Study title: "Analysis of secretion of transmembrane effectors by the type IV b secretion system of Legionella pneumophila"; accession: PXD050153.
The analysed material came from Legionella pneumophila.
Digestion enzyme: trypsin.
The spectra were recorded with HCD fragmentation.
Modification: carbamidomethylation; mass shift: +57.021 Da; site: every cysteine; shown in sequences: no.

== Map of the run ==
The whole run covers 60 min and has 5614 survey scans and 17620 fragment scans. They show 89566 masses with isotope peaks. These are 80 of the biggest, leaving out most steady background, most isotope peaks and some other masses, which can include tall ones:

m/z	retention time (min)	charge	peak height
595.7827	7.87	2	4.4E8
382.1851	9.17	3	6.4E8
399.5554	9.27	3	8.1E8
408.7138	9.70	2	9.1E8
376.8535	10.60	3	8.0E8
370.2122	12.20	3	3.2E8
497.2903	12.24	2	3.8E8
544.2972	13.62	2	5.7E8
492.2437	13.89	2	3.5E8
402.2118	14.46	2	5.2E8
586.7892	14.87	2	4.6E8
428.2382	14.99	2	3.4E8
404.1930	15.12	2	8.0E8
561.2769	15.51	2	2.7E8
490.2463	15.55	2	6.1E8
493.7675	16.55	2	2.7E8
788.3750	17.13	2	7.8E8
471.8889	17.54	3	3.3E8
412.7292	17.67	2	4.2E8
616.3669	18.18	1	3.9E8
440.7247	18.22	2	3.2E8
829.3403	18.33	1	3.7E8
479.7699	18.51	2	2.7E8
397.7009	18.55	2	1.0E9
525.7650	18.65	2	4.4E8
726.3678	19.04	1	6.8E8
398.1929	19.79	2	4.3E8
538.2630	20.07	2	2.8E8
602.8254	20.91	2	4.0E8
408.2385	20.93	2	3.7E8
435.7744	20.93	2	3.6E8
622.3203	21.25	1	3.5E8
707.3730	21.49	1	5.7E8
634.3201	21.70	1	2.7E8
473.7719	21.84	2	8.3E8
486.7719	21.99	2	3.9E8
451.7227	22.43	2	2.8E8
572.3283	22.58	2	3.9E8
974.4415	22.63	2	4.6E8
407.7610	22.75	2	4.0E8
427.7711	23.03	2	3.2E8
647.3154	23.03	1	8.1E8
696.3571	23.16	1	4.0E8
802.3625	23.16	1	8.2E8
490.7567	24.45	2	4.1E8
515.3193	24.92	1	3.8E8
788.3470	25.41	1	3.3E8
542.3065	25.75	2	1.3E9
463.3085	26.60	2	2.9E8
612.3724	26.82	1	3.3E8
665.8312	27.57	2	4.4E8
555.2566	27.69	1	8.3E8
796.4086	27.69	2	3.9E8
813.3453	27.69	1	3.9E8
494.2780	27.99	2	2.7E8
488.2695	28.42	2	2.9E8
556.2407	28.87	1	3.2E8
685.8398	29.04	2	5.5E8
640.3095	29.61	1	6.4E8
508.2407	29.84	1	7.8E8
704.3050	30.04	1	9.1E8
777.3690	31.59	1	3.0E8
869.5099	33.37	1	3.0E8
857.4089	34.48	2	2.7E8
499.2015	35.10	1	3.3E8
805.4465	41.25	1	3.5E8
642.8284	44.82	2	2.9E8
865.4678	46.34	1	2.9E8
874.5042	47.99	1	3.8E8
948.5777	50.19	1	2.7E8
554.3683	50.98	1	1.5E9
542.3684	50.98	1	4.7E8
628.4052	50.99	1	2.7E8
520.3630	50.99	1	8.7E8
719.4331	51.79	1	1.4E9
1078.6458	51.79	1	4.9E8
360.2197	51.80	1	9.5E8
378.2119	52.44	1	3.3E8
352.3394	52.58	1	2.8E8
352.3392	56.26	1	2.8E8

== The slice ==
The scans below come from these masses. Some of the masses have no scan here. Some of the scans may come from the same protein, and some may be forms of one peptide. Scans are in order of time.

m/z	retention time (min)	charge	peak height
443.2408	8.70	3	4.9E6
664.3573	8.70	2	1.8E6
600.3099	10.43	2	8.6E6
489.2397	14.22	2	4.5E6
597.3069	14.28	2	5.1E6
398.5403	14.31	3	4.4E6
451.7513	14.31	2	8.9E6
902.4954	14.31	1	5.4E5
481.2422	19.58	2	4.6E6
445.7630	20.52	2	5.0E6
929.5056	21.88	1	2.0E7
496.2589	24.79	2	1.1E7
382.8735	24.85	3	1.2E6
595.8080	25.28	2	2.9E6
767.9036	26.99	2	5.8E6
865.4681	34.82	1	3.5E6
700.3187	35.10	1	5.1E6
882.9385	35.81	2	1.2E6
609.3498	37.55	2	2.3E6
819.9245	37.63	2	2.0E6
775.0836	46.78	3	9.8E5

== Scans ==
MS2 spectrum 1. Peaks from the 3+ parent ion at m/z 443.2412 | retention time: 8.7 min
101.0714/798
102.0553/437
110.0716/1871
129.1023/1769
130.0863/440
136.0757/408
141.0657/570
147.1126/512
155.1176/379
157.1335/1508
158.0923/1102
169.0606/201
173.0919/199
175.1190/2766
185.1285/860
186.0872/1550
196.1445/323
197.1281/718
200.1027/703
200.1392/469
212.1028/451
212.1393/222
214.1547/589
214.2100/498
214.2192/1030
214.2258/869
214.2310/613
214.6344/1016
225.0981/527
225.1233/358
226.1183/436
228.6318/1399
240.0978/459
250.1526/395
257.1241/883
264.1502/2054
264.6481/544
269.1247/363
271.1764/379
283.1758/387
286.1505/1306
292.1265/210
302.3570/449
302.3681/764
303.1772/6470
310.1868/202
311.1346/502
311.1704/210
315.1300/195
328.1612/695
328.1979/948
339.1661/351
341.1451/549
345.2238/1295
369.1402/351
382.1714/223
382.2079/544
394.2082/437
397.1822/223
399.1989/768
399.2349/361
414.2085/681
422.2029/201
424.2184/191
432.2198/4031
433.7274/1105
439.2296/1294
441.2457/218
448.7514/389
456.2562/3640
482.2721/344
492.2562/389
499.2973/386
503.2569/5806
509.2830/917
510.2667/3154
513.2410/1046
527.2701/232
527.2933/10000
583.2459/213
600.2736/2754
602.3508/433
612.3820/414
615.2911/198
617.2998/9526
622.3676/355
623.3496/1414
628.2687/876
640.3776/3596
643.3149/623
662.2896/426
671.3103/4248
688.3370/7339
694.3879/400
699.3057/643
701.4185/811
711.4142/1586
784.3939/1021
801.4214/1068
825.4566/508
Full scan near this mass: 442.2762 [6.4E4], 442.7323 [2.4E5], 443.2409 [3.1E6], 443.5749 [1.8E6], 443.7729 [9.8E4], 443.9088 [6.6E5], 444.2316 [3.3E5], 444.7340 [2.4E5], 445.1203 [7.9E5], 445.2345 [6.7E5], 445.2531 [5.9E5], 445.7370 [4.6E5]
Match: KAQQALANAEQR
Estimated confidence: 99%
Source protein: Large ribosomal subunit protein bL9 (rplI, Q5ZV51)
Ion assignments: 527.2933 is b5+ | 617.2998 is y5+ | 688.3370 is y6+ | 303.1772 is y2+ | 503.2569 is y4+ | 671.3103 is y6-NH3+ | 432.2198 is y3+ | 456.2562 is b4+ | 640.3776 is b6+ | 510.2667 is b5-NH3+ | 175.1190 is y1+ | 600.2736 is y5-NH3+ | 264.1502 is b5++ | 711.4142 is b7+ | 186.0872 is internal AN | 157.1335 is internal AL-CO | 623.3496 is b6-NH3+ | 228.6318 is b4++ | 286.1505 is y2-NH3+ | 439.2296 is b4-NH3+ | 158.0923 is y1-NH3+ | 801.4214 is y7+ | 784.3939 is y7-NH3+ | 328.1979 is b3+ | 509.2830 is b5-H2O+ | 257.1241 is internal QQ | 185.1285 is internal AL | 101.0714 is imm Q | 399.1989 is internal AQQA | 200.1027 is internal AQ | 328.1612 is internal AQQ | 414.2085 is y3-H2O+ | 825.4566 is b8+ | 200.1392 is b2+ | 102.0553 is imm E | 612.3820 is a6+ | 694.3879 is b7-NH3+ | 448.7514 is b9++ | 499.2973 is a5+ | 622.3676 is b6-H2O+ | 441.2457 is internal QQAL | 311.1704 is b3-NH3+ | 310.1868 is b3-H2O+ | 315.1300 is internal NAE

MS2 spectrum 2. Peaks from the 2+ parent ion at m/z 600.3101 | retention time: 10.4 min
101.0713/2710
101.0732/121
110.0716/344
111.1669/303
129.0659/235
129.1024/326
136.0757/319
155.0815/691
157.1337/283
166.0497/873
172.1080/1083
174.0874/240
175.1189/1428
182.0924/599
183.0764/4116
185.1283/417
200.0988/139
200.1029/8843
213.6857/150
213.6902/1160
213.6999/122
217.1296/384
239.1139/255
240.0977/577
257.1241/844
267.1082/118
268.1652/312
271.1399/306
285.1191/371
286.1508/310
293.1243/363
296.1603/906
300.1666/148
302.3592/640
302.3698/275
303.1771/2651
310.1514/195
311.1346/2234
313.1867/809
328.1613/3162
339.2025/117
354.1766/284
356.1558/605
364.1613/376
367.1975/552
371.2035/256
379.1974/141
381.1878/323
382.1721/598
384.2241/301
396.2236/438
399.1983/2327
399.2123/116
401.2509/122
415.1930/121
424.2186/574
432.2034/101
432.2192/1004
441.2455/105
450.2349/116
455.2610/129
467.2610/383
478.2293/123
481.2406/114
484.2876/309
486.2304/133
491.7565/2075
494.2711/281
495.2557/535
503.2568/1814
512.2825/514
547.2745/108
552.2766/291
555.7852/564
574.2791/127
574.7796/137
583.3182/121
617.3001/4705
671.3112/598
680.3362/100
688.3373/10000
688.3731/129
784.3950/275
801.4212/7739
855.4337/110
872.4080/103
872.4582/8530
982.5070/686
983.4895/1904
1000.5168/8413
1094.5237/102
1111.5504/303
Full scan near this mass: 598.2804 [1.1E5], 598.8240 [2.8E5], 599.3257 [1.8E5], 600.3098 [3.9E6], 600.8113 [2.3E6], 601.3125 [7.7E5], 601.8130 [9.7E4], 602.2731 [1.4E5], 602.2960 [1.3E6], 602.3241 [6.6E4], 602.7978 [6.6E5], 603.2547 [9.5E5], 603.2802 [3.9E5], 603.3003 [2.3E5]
Compared with scan 1, this peptide measures about 128.10 Da lighter. The peaks in common include that scan's y1+, y2+, y3+, y4+, y5+, y6+ and y7+. Shifted by that mass: that scan's b3+ to 200.1029 (b2+ here), b4+ to 328.1613 (b3+ here), b5+ to 399.1983 (b4+ here), b6+ to 512.2825 (b5+ here), b7+ to 583.3182 (b6+ here).
Match: AQQALANAEQR
Estimated confidence: 99%
Source protein: Large ribosomal subunit protein bL9 (rplI, Q5ZV51)
Ion assignments: 688.3373 is y6+ | 200.1029 is b2+ | 872.4582 is y8+ | 1000.5168 is y9+ | 801.4212 is y7+ | 617.3001 is y5+ | 183.0764 is b2-NH3+ | 328.1613 is b3+ | 101.0713 is imm Q | 303.1771 is y2+ | 399.1983 is b4+ | 311.1346 is b3-NH3+ | 491.7565 is y9-H2O++ | 983.4895 is y9-NH3+ | 503.2568 is y4+ | 175.1189 is y1+ | 172.1080 is a2+ | 432.2192 is y3+ | 257.1241 is internal QQ | 313.1867 is internal QAL | 982.5070 is y9-H2O+ | 182.0924 is b2-H2O+ | 382.1721 is b4-NH3+ | 671.3112 is y6-NH3+ | 555.7852 is y10-H2O++ | 495.2557 is b5-NH3+ | 512.2825 is b5+ | 185.1283 is internal AL | 381.1878 is b4-H2O+ | 286.1508 is y2-NH3+ | 484.2876 is a5+ | 1111.5504 is y10-NH3+ | 384.2241 is internal QALA | 157.1337 is internal AL-CO | 494.2711 is b5-H2O+ | 784.3950 is y7-NH3+ | 371.2035 is a4+ | 310.1514 is b3-H2O+ | 300.1666 is a3+ | 486.2304 is y4-NH3+ | 415.1930 is y3-NH3+ | 583.3182 is b6+ | 855.4337 is y8-NH3+ | 441.2455 is internal QQAL | 680.3362 is b7-NH3+

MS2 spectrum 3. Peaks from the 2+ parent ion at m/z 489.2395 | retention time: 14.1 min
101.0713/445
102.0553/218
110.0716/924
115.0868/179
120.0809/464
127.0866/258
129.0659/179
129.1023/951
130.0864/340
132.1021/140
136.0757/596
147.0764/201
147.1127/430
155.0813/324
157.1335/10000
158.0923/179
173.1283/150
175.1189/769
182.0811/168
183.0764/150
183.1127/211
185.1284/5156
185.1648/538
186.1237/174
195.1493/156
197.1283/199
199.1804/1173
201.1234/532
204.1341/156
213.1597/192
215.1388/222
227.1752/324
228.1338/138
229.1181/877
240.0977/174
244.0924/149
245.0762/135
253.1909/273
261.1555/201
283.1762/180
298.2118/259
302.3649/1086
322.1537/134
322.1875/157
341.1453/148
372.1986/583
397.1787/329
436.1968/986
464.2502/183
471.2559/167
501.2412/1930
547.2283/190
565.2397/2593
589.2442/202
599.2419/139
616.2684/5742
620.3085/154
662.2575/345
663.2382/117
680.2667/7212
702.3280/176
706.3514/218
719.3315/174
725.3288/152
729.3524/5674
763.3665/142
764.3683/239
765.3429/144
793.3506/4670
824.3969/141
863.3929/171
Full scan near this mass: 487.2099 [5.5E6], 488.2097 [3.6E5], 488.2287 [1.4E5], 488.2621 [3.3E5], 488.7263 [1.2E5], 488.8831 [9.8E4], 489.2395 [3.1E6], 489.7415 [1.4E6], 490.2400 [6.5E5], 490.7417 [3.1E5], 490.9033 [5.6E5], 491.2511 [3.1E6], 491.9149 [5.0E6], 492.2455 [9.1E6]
Match: ALIDENM(+15.99)R
Estimated confidence: 99%
Source protein: Cell shape-determining protein MreC (mreC, A0A0C9NKP6)
Ion assignments: 157.1335 is a2+ | 680.2667 is y5+ | 616.2684 is y5-CH4SO+ | 729.3524 is y6-CH4SO+ | 185.1284 is b2+ | 793.3506 is y6+ | 565.2397 is y4+ | 501.2412 is y4-CH4SO+ | 199.1804 is internal LI-CO | 436.1968 is y3+ | 229.1181 is internal ID | 175.1189 is y1+ | 372.1986 is y3-CH4SO+ | 201.1234 is internal ID-CO | 662.2575 is y5-H2O+ | 397.1787 is y6++ | 227.1752 is internal LI | 298.2118 is b3+ | 102.0553 is imm E | 547.2283 is y4-H2O+ | 158.0923 is y1-NH3+ | 244.0924 is internal EN | 245.0762 is internal DE | 322.1537 is y2+ | 663.2382 is y5-NH3+

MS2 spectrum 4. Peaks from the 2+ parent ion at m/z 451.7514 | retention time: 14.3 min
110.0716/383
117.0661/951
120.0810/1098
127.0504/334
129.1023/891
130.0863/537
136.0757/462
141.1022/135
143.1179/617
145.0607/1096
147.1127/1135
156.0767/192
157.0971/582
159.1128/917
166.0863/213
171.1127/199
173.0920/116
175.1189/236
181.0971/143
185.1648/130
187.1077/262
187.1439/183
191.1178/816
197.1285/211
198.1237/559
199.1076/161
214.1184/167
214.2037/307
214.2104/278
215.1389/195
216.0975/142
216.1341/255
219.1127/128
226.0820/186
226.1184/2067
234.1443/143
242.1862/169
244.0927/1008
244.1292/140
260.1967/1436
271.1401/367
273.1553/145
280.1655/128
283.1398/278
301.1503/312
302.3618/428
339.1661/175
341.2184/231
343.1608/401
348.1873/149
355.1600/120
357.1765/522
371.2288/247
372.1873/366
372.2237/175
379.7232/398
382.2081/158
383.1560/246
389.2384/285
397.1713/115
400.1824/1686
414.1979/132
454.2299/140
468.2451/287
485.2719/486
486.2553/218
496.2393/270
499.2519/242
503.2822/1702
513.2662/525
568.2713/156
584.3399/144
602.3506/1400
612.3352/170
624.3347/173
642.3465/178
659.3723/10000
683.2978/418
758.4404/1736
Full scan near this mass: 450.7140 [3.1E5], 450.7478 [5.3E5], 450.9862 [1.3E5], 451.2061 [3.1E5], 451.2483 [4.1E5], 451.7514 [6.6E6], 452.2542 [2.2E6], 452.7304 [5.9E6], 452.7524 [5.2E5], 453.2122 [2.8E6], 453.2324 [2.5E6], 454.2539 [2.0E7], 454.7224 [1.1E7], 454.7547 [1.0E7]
Match: GSVGVNEIK
Estimated confidence: 99%
Source protein: Large ribosomal subunit protein bL9 (rplI, Q5ZV51)
Ion assignments: 659.3723 is y6+ | 226.1184 is b3-H2O+ | 758.4404 is y7+ | 503.2822 is y4+ | 400.1824 is internal GVNE | 260.1967 is y2+ | 602.3506 is y5+ | 147.1127 is y1+ | 145.0607 is b2+ | 244.0927 is internal NE | 117.0661 is a2+ | 159.1128 is internal SV-CO | 129.1023 is y1-H2O+ | 157.0971 is internal VG | 130.0863 is y1-NH3+ | 357.1765 is internal NEI | 485.2719 is y4-H2O+ | 343.1608 is internal VNE | 379.7232 is y7++ | 271.1401 is internal GVN | 127.0504 is b2-H2O+ | 301.1503 is b4+ | 389.2384 is y3+ | 283.1398 is b4-H2O+ | 187.1077 is internal SV | 216.1341 is a3+ | 371.2288 is y3-H2O+ | 486.2553 is y4-NH3+ | 226.0820 is internal NE-H2O | 642.3465 is y6-NH3+ | 339.1661 is internal NEI-H2O | 242.1862 is y2-H2O+ | 214.1184 is internal VN | 382.2081 is b5-H2O+ | 273.1553 is a4+ | 584.3399 is y5-H2O+ | 216.0975 is internal NE-CO | 244.1292 is b3+

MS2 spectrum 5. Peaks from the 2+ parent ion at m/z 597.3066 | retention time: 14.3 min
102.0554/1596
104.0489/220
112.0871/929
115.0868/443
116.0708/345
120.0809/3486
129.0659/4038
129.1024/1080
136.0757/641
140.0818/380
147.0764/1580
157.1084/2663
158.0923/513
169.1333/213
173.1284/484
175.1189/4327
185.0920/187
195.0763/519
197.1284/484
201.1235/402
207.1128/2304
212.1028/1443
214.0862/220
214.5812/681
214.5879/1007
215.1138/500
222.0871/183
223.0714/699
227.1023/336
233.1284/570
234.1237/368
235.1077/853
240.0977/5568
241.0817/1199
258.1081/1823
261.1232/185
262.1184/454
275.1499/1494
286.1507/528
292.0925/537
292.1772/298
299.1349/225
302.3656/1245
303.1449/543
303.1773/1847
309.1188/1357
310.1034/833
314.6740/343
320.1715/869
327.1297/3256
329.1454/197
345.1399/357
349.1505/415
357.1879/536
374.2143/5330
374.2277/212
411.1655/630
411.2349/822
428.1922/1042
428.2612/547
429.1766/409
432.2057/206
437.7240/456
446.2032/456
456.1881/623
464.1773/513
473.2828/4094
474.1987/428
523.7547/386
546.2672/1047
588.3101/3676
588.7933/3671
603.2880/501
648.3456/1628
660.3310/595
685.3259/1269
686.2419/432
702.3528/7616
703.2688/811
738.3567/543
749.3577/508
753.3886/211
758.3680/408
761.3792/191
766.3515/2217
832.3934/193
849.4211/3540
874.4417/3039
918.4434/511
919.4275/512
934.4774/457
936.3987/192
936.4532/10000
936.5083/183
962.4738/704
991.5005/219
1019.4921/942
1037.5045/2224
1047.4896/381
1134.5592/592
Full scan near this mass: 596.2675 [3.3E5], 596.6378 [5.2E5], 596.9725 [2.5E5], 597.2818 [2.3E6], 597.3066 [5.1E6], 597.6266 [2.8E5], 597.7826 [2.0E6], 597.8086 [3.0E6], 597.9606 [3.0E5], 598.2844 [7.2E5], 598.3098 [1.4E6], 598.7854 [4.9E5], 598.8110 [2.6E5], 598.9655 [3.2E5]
Match: RYPEGYPVGR
Estimated confidence: 99%
Source protein: Cell shape-determining protein MreC (mreC, A0A0C9NKP6)
Ion assignments: 175.1189 is y1+ | 588.7933 is precursor-NH3++ | 874.4417 is y8+ | 157.1084 is y1-H2O+ | 1037.5045 is y9+ | 766.3515 is b6+ | 648.3456 is y6+ | 102.0554 is imm E | 546.2672 is b4+ | 1019.4921 is b9+ | 112.0871 is imm R-NH3 | 320.1715 is b2+ | 411.2349 is y4-NH3+ | 962.4738 is b8+ | 136.0757 is imm Y | 428.2612 is y4+ | 738.3567 is a6+ | 303.1449 is b2-NH3+ | 158.0923 is y1-NH3+ | 603.2880 is b5+ | 215.1138 is y2-NH3+ | 934.4774 is a8+ | 437.7240 is y8++ | 292.1772 is a2+ | 991.5005 is a9+ | 432.2057 is b7++
Likely interfering peptide: EQSFNDVAQR (2+, m/z 597.28): 258.1081 is b2+ | 303.1773 is y2+ | 345.1399 is b3+ | 374.2143 is y3+ | 473.2828 is y4+ | 588.3101 is y5+ | 702.3528 is y6+ | 849.4211 is y7+ | 936.4532 is y8+

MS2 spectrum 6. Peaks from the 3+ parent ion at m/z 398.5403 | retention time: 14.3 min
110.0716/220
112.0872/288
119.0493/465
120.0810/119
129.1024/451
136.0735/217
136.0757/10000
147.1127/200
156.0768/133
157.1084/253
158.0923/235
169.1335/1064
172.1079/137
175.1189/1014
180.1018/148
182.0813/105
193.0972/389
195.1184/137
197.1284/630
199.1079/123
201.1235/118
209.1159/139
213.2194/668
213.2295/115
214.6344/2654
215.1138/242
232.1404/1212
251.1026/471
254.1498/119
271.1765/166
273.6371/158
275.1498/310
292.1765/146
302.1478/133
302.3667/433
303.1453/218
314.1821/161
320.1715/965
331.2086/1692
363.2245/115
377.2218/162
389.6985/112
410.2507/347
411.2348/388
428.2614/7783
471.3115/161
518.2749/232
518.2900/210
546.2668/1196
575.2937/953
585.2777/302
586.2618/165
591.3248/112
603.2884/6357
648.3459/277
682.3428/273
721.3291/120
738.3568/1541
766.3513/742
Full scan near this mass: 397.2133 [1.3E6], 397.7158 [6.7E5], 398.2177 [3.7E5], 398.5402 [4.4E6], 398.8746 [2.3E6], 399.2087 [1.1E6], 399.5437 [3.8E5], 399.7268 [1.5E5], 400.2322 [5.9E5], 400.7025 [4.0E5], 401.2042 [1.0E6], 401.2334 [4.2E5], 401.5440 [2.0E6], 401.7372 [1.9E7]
Same neutral mass as scan 5, at another charge and at about the same time. Recurring here: that scan's b2+, b4+, b5+, b6+, y1+, y4+ and y6+.
Match: RYPEGYPVGR
Estimated confidence: 99%
Source protein: Cell shape-determining protein MreC (mreC, A0A0C9NKP6)
Ion assignments: 136.0757 is imm Y | 428.2614 is y4+ | 603.2884 is b5+ | 214.6344 is y4++ | 331.2086 is y3+ | 738.3568 is a6+ | 232.1404 is y2+ | 546.2668 is b4+ | 169.1335 is internal PV-CO | 175.1189 is y1+ | 320.1715 is b2+ | 575.2937 is a5+ | 766.3513 is b6+ | 197.1284 is internal PV | 411.2348 is y4-NH3+ | 410.2507 is y4-H2O+ | 585.2777 is b5-H2O+ | 112.0872 is imm R-NH3 | 648.3459 is y6+ | 157.1084 is y1-H2O+ | 215.1138 is y2-NH3+ | 158.0923 is y1-NH3+ | 518.2749 is a4+ | 303.1453 is b2-NH3+ | 586.2618 is b5-NH3+ | 314.1821 is y3-NH3+ | 273.6371 is b4++ | 292.1765 is a2+ | 209.1159 is b3++ | 302.1478 is b5++ | 254.1498 is internal PVG | 591.3248 is y5+

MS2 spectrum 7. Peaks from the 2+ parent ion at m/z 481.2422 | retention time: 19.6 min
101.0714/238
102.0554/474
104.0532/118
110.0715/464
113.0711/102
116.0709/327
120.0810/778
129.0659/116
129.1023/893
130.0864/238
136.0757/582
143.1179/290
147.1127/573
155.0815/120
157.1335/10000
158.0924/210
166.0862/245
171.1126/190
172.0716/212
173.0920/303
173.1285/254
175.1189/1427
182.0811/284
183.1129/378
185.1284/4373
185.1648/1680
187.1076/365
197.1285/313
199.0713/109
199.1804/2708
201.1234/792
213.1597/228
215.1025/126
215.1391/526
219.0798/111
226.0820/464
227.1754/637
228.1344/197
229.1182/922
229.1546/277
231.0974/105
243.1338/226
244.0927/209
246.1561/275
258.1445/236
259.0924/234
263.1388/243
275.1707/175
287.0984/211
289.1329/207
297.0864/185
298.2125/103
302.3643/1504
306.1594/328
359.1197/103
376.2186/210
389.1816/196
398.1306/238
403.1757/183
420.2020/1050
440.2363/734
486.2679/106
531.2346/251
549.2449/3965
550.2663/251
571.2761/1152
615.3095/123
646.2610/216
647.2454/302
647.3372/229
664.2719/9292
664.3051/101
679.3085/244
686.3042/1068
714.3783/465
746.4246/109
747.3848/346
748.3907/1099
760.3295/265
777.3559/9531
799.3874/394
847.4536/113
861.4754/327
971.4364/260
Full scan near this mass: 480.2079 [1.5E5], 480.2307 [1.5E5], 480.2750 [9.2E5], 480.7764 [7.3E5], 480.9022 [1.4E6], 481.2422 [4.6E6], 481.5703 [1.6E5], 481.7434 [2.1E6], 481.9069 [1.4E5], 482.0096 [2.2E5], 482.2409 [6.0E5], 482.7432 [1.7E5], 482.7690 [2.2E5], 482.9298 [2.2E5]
Relative to scan 3, this peptide measures about 15.99 Da lighter. The peaks in common include that scan's b2+, b3+ and y1+. Moved by the same mass: that scan's y2+ to 306.1594, y3+ to 420.2020, y4+ to 549.2449, y5+ to 664.2719, y6+ to 777.3559.
Match: ALIDENMR
Estimated confidence: 99%
Source protein: Cell shape-determining protein MreC (mreC, A0A0C9NKP6)
Ion assignments: 157.1335 is a2+ | 777.3559 is y6+ | 664.2719 is y5+ | 185.1284 is b2+ | 549.2449 is y4+ | 199.1804 is internal LI-CO | 175.1189 is y1+ | 420.2020 is y3+ | 229.1182 is internal ID | 201.1234 is internal ID-CO | 227.1754 is internal LI | 102.0554 is imm E | 226.0820 is internal EN-H2O | 306.1594 is y2+ | 647.2454 is y5-NH3+ | 760.3295 is y6-NH3+ | 531.2346 is y4-H2O+ | 646.2610 is y5-H2O+ | 158.0924 is y1-NH3+ | 244.0927 is internal EN | 289.1329 is y2-NH3+ | 389.1816 is y6++ | 403.1757 is y3-NH3+ | 104.0532 is imm M | 359.1197 is internal DEN | 298.2125 is b3+

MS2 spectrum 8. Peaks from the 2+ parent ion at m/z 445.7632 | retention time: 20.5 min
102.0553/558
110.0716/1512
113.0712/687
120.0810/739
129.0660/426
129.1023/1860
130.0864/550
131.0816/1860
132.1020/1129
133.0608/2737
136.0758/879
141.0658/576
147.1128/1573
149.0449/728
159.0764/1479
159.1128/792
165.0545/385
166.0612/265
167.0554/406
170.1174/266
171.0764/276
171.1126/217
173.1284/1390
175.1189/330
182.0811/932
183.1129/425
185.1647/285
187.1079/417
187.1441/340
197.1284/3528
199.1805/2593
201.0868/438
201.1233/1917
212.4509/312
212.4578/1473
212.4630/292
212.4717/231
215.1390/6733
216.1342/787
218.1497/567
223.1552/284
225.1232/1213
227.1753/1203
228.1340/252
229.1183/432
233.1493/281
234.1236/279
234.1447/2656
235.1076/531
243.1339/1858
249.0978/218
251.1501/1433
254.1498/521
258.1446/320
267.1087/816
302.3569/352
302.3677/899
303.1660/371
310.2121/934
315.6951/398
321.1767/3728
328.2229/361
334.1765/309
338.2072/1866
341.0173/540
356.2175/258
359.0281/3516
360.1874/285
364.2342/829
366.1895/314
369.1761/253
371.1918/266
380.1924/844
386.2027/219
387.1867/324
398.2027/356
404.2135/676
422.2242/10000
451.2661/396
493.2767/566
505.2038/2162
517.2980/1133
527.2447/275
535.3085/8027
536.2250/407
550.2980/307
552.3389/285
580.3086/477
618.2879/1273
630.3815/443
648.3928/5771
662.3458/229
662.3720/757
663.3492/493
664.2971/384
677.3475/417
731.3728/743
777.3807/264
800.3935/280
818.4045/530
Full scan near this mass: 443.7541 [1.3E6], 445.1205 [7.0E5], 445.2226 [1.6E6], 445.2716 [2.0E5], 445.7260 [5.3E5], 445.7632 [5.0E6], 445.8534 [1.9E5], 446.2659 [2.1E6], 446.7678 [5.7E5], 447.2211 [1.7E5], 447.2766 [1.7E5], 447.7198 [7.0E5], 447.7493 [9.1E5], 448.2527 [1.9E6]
Match: ELLLTSSK
Estimated confidence: 99%
Source protein: Cell shape-determining protein MreC (mreC, A0A0C9NKP6)
Ion assignments: 422.2242 is y4+ | 535.3085 is y5+ | 215.1390 is a2+ | 648.3928 is y6+ | 321.1767 is y3+ | 234.1447 is y2+ | 199.1805 is internal LL-CO | 338.2072 is b3-H2O+ | 129.1023 is y1-H2O+ | 243.1339 is b2+ | 147.1128 is y1+ | 225.1232 is b2-H2O+ | 227.1753 is internal LL | 517.2980 is y5-H2O+ | 216.1342 is y2-H2O+ | 404.2135 is y4-H2O+ | 102.0553 is a1+ | 130.0864 is y1-NH3+ | 630.3815 is y6-H2O+ | 315.6951 is y6-H2O++ | 303.1660 is y3-H2O+ | 328.2229 is a3+ | 552.3389 is b5-H2O+ | 356.2175 is b3+

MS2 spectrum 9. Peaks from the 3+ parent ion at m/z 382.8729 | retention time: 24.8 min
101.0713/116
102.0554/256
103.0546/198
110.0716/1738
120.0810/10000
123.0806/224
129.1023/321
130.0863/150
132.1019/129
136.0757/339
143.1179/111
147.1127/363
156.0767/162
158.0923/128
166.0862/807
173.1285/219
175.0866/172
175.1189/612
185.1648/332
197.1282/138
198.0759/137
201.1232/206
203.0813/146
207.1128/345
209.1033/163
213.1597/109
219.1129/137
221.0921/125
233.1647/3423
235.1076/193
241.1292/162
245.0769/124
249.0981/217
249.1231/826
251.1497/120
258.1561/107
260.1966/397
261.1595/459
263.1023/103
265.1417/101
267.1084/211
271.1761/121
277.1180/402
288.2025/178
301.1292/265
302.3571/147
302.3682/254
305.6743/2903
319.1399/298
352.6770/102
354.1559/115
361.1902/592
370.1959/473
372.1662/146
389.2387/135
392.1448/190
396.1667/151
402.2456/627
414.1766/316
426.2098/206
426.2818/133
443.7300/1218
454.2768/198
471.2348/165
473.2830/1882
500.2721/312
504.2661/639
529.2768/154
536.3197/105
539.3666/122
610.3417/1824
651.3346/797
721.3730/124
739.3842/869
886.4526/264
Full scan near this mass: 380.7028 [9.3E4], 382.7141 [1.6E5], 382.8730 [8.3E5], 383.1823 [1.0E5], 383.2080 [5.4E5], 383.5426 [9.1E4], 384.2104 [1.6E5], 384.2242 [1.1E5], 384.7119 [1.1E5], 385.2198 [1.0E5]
Match: FIFEHANIR
Estimated confidence: 99%
Source protein: Hsp33 family molecular chaperone HslO (JBJ86_04215, A0AAN5T0G6)
Ion assignments: 120.0810 is imm F | 233.1647 is a2+ | 305.6743 is y5++ | 473.2830 is y4+ | 610.3417 is y5+ | 110.0716 is imm H | 443.7300 is y7++ | 739.3842 is y6+ | 249.1231 is internal FE-CO | 402.2456 is y3+ | 175.1189 is y1+ | 361.1902 is y6-H2O++ | 370.1959 is y6++ | 261.1595 is b2+ | 277.1180 is internal FE | 414.1766 is internal FEH | 500.2721 is y8++ | 886.4526 is y7+ | 102.0554 is imm E | 249.0981 is internal EH-H2O | 267.1084 is internal EH | 288.2025 is y2+ | 209.1033 is internal HA | 396.1667 is internal FEH-H2O | 158.0923 is y1-NH3+ | 721.3730 is y6-H2O+ | 271.1761 is y2-NH3+

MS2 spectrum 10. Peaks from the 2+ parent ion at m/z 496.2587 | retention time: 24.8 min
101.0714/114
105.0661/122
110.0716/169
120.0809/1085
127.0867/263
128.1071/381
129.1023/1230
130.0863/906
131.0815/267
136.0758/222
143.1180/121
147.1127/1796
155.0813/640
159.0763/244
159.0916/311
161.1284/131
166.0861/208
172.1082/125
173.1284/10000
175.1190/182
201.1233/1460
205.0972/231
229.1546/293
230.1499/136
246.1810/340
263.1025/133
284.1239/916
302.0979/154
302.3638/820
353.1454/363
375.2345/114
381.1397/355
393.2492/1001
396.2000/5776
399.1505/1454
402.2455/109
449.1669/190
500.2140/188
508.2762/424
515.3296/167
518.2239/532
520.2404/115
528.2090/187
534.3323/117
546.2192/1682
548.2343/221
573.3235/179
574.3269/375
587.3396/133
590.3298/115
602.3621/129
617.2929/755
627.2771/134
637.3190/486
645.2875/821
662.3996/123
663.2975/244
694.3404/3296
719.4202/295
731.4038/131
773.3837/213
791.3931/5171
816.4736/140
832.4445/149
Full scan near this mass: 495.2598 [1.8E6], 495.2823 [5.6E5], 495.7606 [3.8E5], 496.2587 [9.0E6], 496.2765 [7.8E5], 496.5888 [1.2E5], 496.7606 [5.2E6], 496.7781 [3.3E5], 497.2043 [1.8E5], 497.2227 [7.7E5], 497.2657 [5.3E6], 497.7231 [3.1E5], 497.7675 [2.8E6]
Match: SIPGEDFVK
Estimated confidence: 99%
Source protein: Cell shape-determining protein MreC (mreC, A0A0C9NKP6)
Ion assignments: 173.1284 is a2+ | 396.2000 is y7++ | 791.3931 is y7+ | 694.3404 is y6+ | 147.1127 is y1+ | 546.2192 is internal PGEDF | 201.1233 is b2+ | 399.1505 is internal PGED | 129.1023 is y1-H2O+ | 120.0809 is imm F | 393.2492 is y3+ | 284.1239 is internal PGE | 130.0863 is y1-NH3+ | 645.2875 is internal PGEDFV | 155.0813 is internal PG | 637.3190 is y5+ | 508.2762 is y4+ | 246.1810 is y2+ | 229.1546 is y2-NH3+ | 127.0867 is internal PG-CO | 773.3837 is y7-H2O+ | 449.1669 is internal GEDF | 302.0979 is internal GED | 263.1025 is internal DF
Likely interfering peptide: SSPGFLINR (2+, m/z 495.77): 175.1190 is y1+ | 402.2455 is y3+ | 515.3296 is y4+ | 662.3996 is y5+ | 719.4202 is y6+ | 816.4736 is y7+

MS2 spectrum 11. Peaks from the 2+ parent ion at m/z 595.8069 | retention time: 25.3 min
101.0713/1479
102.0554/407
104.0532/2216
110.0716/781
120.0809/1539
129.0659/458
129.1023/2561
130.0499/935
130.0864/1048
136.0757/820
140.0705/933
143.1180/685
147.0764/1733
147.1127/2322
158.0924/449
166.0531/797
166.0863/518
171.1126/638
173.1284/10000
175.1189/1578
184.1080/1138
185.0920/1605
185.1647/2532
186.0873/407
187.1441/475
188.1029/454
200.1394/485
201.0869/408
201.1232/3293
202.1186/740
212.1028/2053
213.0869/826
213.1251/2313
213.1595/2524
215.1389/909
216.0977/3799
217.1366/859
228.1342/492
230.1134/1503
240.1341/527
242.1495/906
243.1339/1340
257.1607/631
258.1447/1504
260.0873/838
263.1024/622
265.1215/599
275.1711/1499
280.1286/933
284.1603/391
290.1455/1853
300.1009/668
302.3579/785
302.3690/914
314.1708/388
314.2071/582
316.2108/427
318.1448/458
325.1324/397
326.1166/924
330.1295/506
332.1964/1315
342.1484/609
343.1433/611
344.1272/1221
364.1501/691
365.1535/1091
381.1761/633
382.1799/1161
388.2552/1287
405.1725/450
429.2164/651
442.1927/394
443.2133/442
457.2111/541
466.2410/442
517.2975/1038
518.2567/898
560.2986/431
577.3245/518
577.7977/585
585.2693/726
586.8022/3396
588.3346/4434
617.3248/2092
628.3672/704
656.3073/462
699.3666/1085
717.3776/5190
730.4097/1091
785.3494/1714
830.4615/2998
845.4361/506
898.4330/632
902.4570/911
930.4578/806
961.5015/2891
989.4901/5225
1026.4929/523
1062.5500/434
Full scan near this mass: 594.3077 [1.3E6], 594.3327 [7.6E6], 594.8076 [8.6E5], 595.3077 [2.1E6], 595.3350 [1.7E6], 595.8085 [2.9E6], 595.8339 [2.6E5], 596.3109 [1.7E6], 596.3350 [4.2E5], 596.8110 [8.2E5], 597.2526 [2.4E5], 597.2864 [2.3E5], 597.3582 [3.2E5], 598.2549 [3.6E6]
Match: QTMLEAELQK
Estimated confidence: 99%
Source protein: Cell shape-determining protein MreC (mreC, A0A0C9NKP6)
Ion assignments: 717.3776 is y6+ | 588.3346 is y5+ | 586.8022 is precursor-H2O++ | 830.4615 is y7+ | 961.5015 is y8+ | 129.1023 is y1-H2O+ | 147.1127 is y1+ | 104.0532 is imm M | 212.1028 is b2-H2O+ | 785.3494 is b7-H2O+ | 258.1447 is y2-NH3+ | 230.1134 is b2+ | 275.1711 is y2+ | 101.0713 is a1+ | 388.2552 is y3+ | 344.1272 is b3-NH3+ | 699.3666 is y6-H2O+ | 130.0864 is y1-NH3+ | 517.2975 is y4+ | 213.0869 is b2-NH3+ | 202.1186 is a2+ | 585.2693 is b5-H2O+ | 898.4330 is b8-H2O+ | 257.1607 is y2-H2O+ | 343.1433 is b3-H2O+ | 457.2111 is b4-NH3+ | 1026.4929 is b9-H2O+ | 330.1295 is internal EAE | 656.3073 is b6-H2O+ | 443.2133 is internal LEAE | 1062.5500 is y9+ | 102.0554 is imm E | 314.1708 is internal LEA

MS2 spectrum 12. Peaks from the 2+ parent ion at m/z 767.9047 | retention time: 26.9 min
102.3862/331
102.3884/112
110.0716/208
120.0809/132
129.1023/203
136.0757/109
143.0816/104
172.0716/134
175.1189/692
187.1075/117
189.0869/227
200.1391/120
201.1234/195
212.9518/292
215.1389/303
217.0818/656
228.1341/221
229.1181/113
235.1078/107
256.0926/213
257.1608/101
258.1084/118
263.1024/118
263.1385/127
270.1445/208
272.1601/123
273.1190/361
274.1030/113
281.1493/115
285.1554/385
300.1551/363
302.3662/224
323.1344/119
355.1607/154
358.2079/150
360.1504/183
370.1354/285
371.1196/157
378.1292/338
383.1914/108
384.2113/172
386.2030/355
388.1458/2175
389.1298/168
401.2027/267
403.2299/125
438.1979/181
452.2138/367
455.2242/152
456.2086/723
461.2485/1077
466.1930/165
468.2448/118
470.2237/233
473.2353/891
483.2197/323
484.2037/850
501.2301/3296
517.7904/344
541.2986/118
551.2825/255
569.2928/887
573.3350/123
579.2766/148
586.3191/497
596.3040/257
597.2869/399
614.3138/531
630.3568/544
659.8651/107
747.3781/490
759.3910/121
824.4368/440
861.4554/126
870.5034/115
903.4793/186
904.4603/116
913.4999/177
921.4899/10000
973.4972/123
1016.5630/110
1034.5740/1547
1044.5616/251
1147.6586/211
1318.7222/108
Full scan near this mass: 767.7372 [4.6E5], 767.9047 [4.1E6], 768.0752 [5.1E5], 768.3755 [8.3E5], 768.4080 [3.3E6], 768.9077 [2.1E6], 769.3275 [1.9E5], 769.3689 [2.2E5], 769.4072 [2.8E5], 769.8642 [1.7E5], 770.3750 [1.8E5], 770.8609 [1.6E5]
Match: DTGNIIPGHGGILDR
Estimated confidence: 99%
Source protein: Phosphatidate cytidylyltransferase (JBJ86_08420, A0AAN5PJJ2)
Ion assignments: 921.4899 is y9+ | 501.2301 is b5+ | 388.1458 is b4+ | 1034.5740 is y10+ | 461.2485 is y9++ | 473.2353 is a5+ | 484.2037 is b5-NH3+ | 175.1189 is y1+ | 217.0818 is b2+ | 630.3568 is y6+ | 614.3138 is b6+ | 586.3191 is a6+ | 824.4368 is y8+ | 597.2869 is b6-NH3+ | 285.1554 is internal GNI | 273.1190 is y2-NH3+ | 386.2030 is y3-NH3+ | 517.7904 is y10++ | 483.2197 is b5-H2O+ | 370.1354 is b4-H2O+ | 596.3040 is b6-H2O+ | 189.0869 is a2+ | 228.1341 is internal NI | 256.0926 is b3-H2O+ | 1147.6586 is y11+ | 110.0716 is imm H | 201.1234 is internal LD-CO | 903.4793 is y9-H2O+ | 360.1504 is a4+ | 384.2113 is y7++ | 371.1196 is b4-NH3+ | 172.0716 is internal GN | 403.2299 is y3+ | 573.3350 is y5+ | 759.3910 is precursor-NH3++ | 200.1391 is internal NI-CO | 904.4603 is y9-NH3+ | 274.1030 is b3+ | 229.1181 is internal LD | 1016.5630 is y10-H2O+ | 1318.7222 is y13+ | 659.8651 is y13++

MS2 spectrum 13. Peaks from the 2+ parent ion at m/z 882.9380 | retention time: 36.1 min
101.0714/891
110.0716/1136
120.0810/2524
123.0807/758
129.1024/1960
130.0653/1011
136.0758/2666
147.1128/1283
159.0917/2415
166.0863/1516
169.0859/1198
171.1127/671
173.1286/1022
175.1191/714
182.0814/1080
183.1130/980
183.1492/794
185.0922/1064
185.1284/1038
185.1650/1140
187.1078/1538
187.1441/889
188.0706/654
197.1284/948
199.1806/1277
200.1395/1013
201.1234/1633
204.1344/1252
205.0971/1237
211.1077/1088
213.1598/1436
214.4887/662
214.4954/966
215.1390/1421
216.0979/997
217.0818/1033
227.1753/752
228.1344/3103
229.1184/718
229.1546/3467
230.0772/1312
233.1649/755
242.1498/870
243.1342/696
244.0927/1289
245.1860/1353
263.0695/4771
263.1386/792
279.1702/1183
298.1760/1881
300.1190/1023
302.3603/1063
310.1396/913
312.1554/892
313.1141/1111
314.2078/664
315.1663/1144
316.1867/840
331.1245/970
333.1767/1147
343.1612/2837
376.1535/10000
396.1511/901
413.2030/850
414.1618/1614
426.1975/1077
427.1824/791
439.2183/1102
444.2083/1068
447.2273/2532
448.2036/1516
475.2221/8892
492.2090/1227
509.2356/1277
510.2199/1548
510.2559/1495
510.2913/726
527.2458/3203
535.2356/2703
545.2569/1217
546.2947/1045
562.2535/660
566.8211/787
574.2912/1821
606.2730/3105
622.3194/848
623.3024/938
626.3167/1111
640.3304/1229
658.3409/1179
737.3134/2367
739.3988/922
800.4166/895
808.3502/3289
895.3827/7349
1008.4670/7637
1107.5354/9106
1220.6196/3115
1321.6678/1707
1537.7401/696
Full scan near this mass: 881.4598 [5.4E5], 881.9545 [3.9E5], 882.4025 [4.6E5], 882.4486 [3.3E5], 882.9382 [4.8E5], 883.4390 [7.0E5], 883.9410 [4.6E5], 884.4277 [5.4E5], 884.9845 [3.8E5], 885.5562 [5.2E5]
Match: LNDTTIVISAMASDEGK
Estimated confidence: 99%
Source protein: Large ribosomal subunit protein bL9 (rplI, Q5ZV51)
Ion assignments: 1107.5354 is y11+ | 1008.4670 is y10+ | 895.3827 is y9+ | 808.3502 is y8+ | 527.2458 is b5-H2O+ | 1220.6196 is y12+ | 606.2730 is y6+ | 228.1344 is b2+ | 343.1612 is b3+ | 535.2356 is y5+ | 737.3134 is y7+ | 129.1024 is y1-H2O+ | 298.1760 is internal TTI-H2O | 1321.6678 is y13+ | 187.1078 is y2-NH3+ | 448.2036 is y4+ | 147.1128 is y1+ | 204.1344 is y2+ | 640.3304 is b6-H2O+ | 545.2569 is b5+ | 658.3409 is b6+ | 333.1767 is y3+ | 315.1663 is a3+ | 313.1141 is internal NDT-H2O | 211.1077 is b2-NH3+ | 426.1975 is b4-H2O+ | 444.2083 is b4+ | 200.1395 is a2+ | 331.1245 is internal NDT | 739.3988 is b7-H2O+ | 316.1867 is internal TTI | 427.1824 is b4-NH3+ | 1537.7401 is y15+ | 314.2078 is internal TIV

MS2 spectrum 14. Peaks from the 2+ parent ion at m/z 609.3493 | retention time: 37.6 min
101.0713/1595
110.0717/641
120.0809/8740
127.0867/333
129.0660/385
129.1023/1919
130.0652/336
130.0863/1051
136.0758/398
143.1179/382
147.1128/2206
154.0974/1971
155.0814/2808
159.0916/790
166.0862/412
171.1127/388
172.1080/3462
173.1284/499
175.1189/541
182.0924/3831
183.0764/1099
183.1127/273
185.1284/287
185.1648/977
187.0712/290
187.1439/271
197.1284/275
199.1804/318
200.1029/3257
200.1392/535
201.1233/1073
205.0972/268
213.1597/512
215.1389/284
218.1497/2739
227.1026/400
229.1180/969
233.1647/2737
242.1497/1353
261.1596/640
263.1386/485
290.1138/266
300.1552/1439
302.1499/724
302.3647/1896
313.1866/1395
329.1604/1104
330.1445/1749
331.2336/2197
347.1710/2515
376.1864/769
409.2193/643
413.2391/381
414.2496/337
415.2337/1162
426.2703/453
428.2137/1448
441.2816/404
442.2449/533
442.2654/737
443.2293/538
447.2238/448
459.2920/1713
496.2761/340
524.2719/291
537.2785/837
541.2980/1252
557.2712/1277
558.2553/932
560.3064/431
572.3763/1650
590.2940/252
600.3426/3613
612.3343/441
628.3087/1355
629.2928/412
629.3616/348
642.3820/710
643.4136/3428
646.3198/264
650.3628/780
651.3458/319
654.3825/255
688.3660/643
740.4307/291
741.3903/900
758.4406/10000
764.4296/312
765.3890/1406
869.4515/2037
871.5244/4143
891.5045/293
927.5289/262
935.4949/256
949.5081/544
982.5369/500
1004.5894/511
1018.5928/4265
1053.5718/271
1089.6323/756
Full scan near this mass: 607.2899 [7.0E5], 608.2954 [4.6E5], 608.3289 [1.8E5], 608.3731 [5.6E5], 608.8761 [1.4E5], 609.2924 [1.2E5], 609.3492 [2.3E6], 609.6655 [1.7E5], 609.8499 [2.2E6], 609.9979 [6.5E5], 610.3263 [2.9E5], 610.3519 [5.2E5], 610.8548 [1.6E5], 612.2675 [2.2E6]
Match: QAFIDALQIAK
Estimated confidence: 99%
Source protein: BON domain-containing protein (JBK99_08355, A0AAN5TB99)
Ion assignments: 758.4406 is y7+ | 120.0809 is imm F | 1018.5928 is y9+ | 871.5244 is y8+ | 182.0924 is b2-H2O+ | 600.3426 is precursor-H2O++ | 172.1080 is a2+ | 643.4136 is y6+ | 200.1029 is b2+ | 218.1497 is y2+ | 233.1647 is internal FI-CO | 347.1710 is b3+ | 147.1128 is y1+ | 331.2336 is y3+ | 869.4515 is b8-H2O+ | 129.1023 is y1-H2O+ | 330.1445 is b3-NH3+ | 459.2920 is y4+ | 572.3763 is y5+ | 101.0713 is a1+ | 428.2137 is internal DALQ | 300.1552 is internal IDA | 313.1866 is internal ALQ | 628.3087 is b6-H2O+ | 242.1497 is internal LQ | 557.2712 is b5-H2O+ | 329.1604 is b3-H2O+ | 183.0764 is b2-NH3+ | 201.1233 is y2-NH3+ | 130.0863 is y1-NH3+ | 229.1180 is internal ID | 558.2553 is b5-NH3+ | 741.3903 is b7-H2O+ | 376.1864 is internal FID | 1089.6323 is y10+ | 442.2654 is y4-NH3+ | 261.1596 is internal FI | 443.2293 is b4-NH3+ | 200.1392 is y2-H2O+ | 442.2449 is b4-H2O+ | 982.5369 is b9-H2O+ | 426.2703 is internal ALQI | 447.2238 is internal AFID | 629.2928 is b6-NH3+ | 441.2816 is y4-H2O+ | 413.2391 is internal IDAL | 740.4307 is y7-H2O+ | 187.0712 is internal DA | 185.1284 is internal AL | 1053.5718 is b10-H2O+ | 646.3198 is b6+

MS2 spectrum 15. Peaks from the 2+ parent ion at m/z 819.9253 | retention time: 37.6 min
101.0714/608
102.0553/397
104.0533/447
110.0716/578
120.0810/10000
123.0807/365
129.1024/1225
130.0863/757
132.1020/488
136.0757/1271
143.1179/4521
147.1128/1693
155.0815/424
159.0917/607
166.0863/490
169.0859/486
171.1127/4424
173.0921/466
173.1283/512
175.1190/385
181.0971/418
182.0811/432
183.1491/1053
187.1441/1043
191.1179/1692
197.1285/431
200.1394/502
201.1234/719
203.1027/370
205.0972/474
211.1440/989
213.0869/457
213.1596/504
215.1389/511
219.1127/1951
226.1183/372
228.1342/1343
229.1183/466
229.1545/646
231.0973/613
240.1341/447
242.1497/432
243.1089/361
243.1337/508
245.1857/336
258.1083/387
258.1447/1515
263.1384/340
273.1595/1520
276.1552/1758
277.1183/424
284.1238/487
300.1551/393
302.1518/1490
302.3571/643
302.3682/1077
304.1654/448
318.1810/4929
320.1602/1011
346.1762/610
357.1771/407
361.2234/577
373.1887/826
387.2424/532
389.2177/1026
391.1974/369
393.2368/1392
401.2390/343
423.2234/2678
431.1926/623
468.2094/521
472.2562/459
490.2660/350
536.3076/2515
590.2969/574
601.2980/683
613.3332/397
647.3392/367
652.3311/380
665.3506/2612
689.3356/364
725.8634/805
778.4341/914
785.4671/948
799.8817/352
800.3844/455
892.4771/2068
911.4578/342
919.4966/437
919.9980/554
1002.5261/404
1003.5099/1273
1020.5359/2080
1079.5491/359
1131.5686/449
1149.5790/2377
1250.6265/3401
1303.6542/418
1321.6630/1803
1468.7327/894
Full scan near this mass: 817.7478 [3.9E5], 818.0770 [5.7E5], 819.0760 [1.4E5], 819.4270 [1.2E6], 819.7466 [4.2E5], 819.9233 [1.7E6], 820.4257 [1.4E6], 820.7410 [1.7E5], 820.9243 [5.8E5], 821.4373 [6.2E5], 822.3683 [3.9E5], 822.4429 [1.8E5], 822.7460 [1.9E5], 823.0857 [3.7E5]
Match: AVFATEQNIELFEK
Estimated confidence: 99%
Source protein: Large ribosomal subunit protein bL9 (rplI, Q5ZV51)
Ion assignments: 120.0810 is imm F | 318.1810 is b3+ | 143.1179 is a2+ | 171.1127 is b2+ | 1250.6265 is y10+ | 423.2234 is y3+ | 665.3506 is y5+ | 536.3076 is y4+ | 1149.5790 is y9+ | 1020.5359 is y8+ | 892.4771 is y7+ | 219.1127 is internal FA | 1321.6630 is y11+ | 276.1552 is y2+ | 147.1128 is y1+ | 191.1179 is internal FA-CO | 258.1447 is y2-H2O+ | 302.1518 is internal FAT-H2O | 228.1342 is internal NI | 1003.5099 is y8-NH3+ | 129.1024 is y1-H2O+ | 389.2177 is b4+ | 320.1602 is internal FAT | 778.4341 is y6+ | 1468.7327 is y12+ | 725.8634 is y12-H2O++ | 130.0863 is y1-NH3+ | 601.2980 is b6-H2O+ | 231.0973 is internal TE | 101.0714 is imm Q | 361.2234 is a4+ | 215.1389 is internal IE-CO | 243.1337 is internal IE | 200.1394 is internal NI-CO | 173.0921 is internal AT | 472.2562 is b5-H2O+ | 213.0869 is internal TE-H2O | 1131.5686 is y9-H2O+ | 277.1183 is internal FE | 155.0815 is internal AT-H2O | 1303.6542 is y11-H2O+ | 357.1771 is internal NIE | 1002.5261 is y8-H2O+ | 102.0553 is imm E | 258.1083 is internal EQ | 652.3311 is y11-H2O++ | 203.1027 is internal TE-CO | 647.3392 is y5-H2O+ | 243.1089 is internal QN | 490.2660 is b5+

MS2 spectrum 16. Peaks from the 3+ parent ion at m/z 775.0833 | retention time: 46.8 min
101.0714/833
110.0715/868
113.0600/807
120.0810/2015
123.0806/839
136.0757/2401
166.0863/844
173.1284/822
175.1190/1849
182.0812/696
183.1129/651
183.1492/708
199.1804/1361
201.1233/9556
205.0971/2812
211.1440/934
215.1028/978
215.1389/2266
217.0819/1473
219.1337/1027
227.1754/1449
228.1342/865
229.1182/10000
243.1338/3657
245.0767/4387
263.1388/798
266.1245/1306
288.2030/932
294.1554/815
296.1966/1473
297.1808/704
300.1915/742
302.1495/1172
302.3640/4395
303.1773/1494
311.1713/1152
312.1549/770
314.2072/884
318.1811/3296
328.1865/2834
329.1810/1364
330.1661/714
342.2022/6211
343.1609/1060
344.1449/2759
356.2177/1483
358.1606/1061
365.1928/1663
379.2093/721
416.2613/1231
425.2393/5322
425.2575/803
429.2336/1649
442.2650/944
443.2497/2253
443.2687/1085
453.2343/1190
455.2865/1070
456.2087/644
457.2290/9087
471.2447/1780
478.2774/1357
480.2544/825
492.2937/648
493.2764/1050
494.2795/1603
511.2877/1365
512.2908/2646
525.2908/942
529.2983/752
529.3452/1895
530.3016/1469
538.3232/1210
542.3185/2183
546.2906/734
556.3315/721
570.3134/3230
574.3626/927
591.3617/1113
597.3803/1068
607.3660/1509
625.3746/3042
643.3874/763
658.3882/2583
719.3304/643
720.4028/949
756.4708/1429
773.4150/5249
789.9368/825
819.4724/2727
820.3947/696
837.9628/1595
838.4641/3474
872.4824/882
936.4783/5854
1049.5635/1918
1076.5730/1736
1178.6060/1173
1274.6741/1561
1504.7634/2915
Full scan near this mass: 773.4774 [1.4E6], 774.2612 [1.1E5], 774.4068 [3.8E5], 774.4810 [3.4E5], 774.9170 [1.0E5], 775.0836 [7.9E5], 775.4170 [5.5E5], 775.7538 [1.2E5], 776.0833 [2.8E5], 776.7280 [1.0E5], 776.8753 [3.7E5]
Match: DILIAGHVPTQELYDELQLR
Estimated confidence: 99%
Source protein: BON domain-containing protein (O6C86_11115, A0AAQ2I4W9)
Ion assignments: 229.1182 is b2+ | 201.1233 is a2+ | 342.2022 is b3+ | 936.4783 is y7+ | 773.4150 is y6+ | 1504.7634 is y12+ | 819.4724 is b8+ | 658.3882 is y5+ | 136.0757 is imm Y | 1049.5635 is y8+ | 529.3452 is y4+ | 175.1190 is y1+ | 365.1928 is internal AGHV | 1274.6741 is b12+ | 266.1245 is internal AGH | 416.2613 is y3+ | 1178.6060 is y9+ | 455.2865 is b4+ | 358.1606 is internal DEL | 720.4028 is b7+ | 288.2030 is y2+ | 314.2072 is a3+ | 110.0715 is imm H | 101.0714 is imm Q | 294.1554 is internal GHV | 379.2093 is internal IAGH | 456.2087 is internal PTQE

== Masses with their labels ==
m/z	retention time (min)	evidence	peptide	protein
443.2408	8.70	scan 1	KAQQALANAEQR	rplI
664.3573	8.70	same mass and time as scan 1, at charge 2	KAQQALANAEQR	rplI
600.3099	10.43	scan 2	AQQALANAEQR	rplI
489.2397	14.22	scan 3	ALIDENM(+15.99)R	mreC
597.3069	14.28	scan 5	RYPEGYPVGR	mreC
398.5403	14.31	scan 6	RYPEGYPVGR	mreC
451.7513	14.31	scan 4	GSVGVNEIK	rplI
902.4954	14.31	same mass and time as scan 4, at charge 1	GSVGVNEIK	rplI
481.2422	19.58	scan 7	ALIDENMR	mreC
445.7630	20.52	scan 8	ELLLTSSK	mreC
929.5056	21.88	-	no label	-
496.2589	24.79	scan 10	SIPGEDFVK	mreC
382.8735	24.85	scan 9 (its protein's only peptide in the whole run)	FIFEHANIR	Hsp33 family molecular chaperone HslO (A0AAN5T0G6) (rests on one peptide)
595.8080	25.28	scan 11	QTMLEAELQK	mreC
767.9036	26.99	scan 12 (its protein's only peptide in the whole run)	DTGNIIPGHGGILDR	Phosphatidate cytidylyltransferase (A0AAN5PJJ2) (rests on one peptide)
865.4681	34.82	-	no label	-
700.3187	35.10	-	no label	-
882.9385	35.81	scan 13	LNDTTIVISAMASDEGK	rplI
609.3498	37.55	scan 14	QAFIDALQIAK	BON domain-containing protein (A0AAN5TB99)
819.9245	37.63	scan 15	AVFATEQNIELFEK	rplI
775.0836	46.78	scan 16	DILIAGHVPTQELYDELQLR	BON domain-containing protein (A0AAQ2I4W9)

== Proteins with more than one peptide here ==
- Scans 1, 2, 4, 13 and 15: 5 peptides of Large ribosomal subunit protein bL9 (rplI, Q5ZV51). These scans cover residues 36-49, 57-68, 72-88 and 91-99 of its 149 residues.
- Scans 3, 5, 6, 7, 8, 10 and 11: 5 peptides of Cell shape-determining protein MreC (mreC, A0A0C9NKP6). These scans cover residues 81-88, 93-102, 115-122, 237-246 and 252-260 of its 302 residues.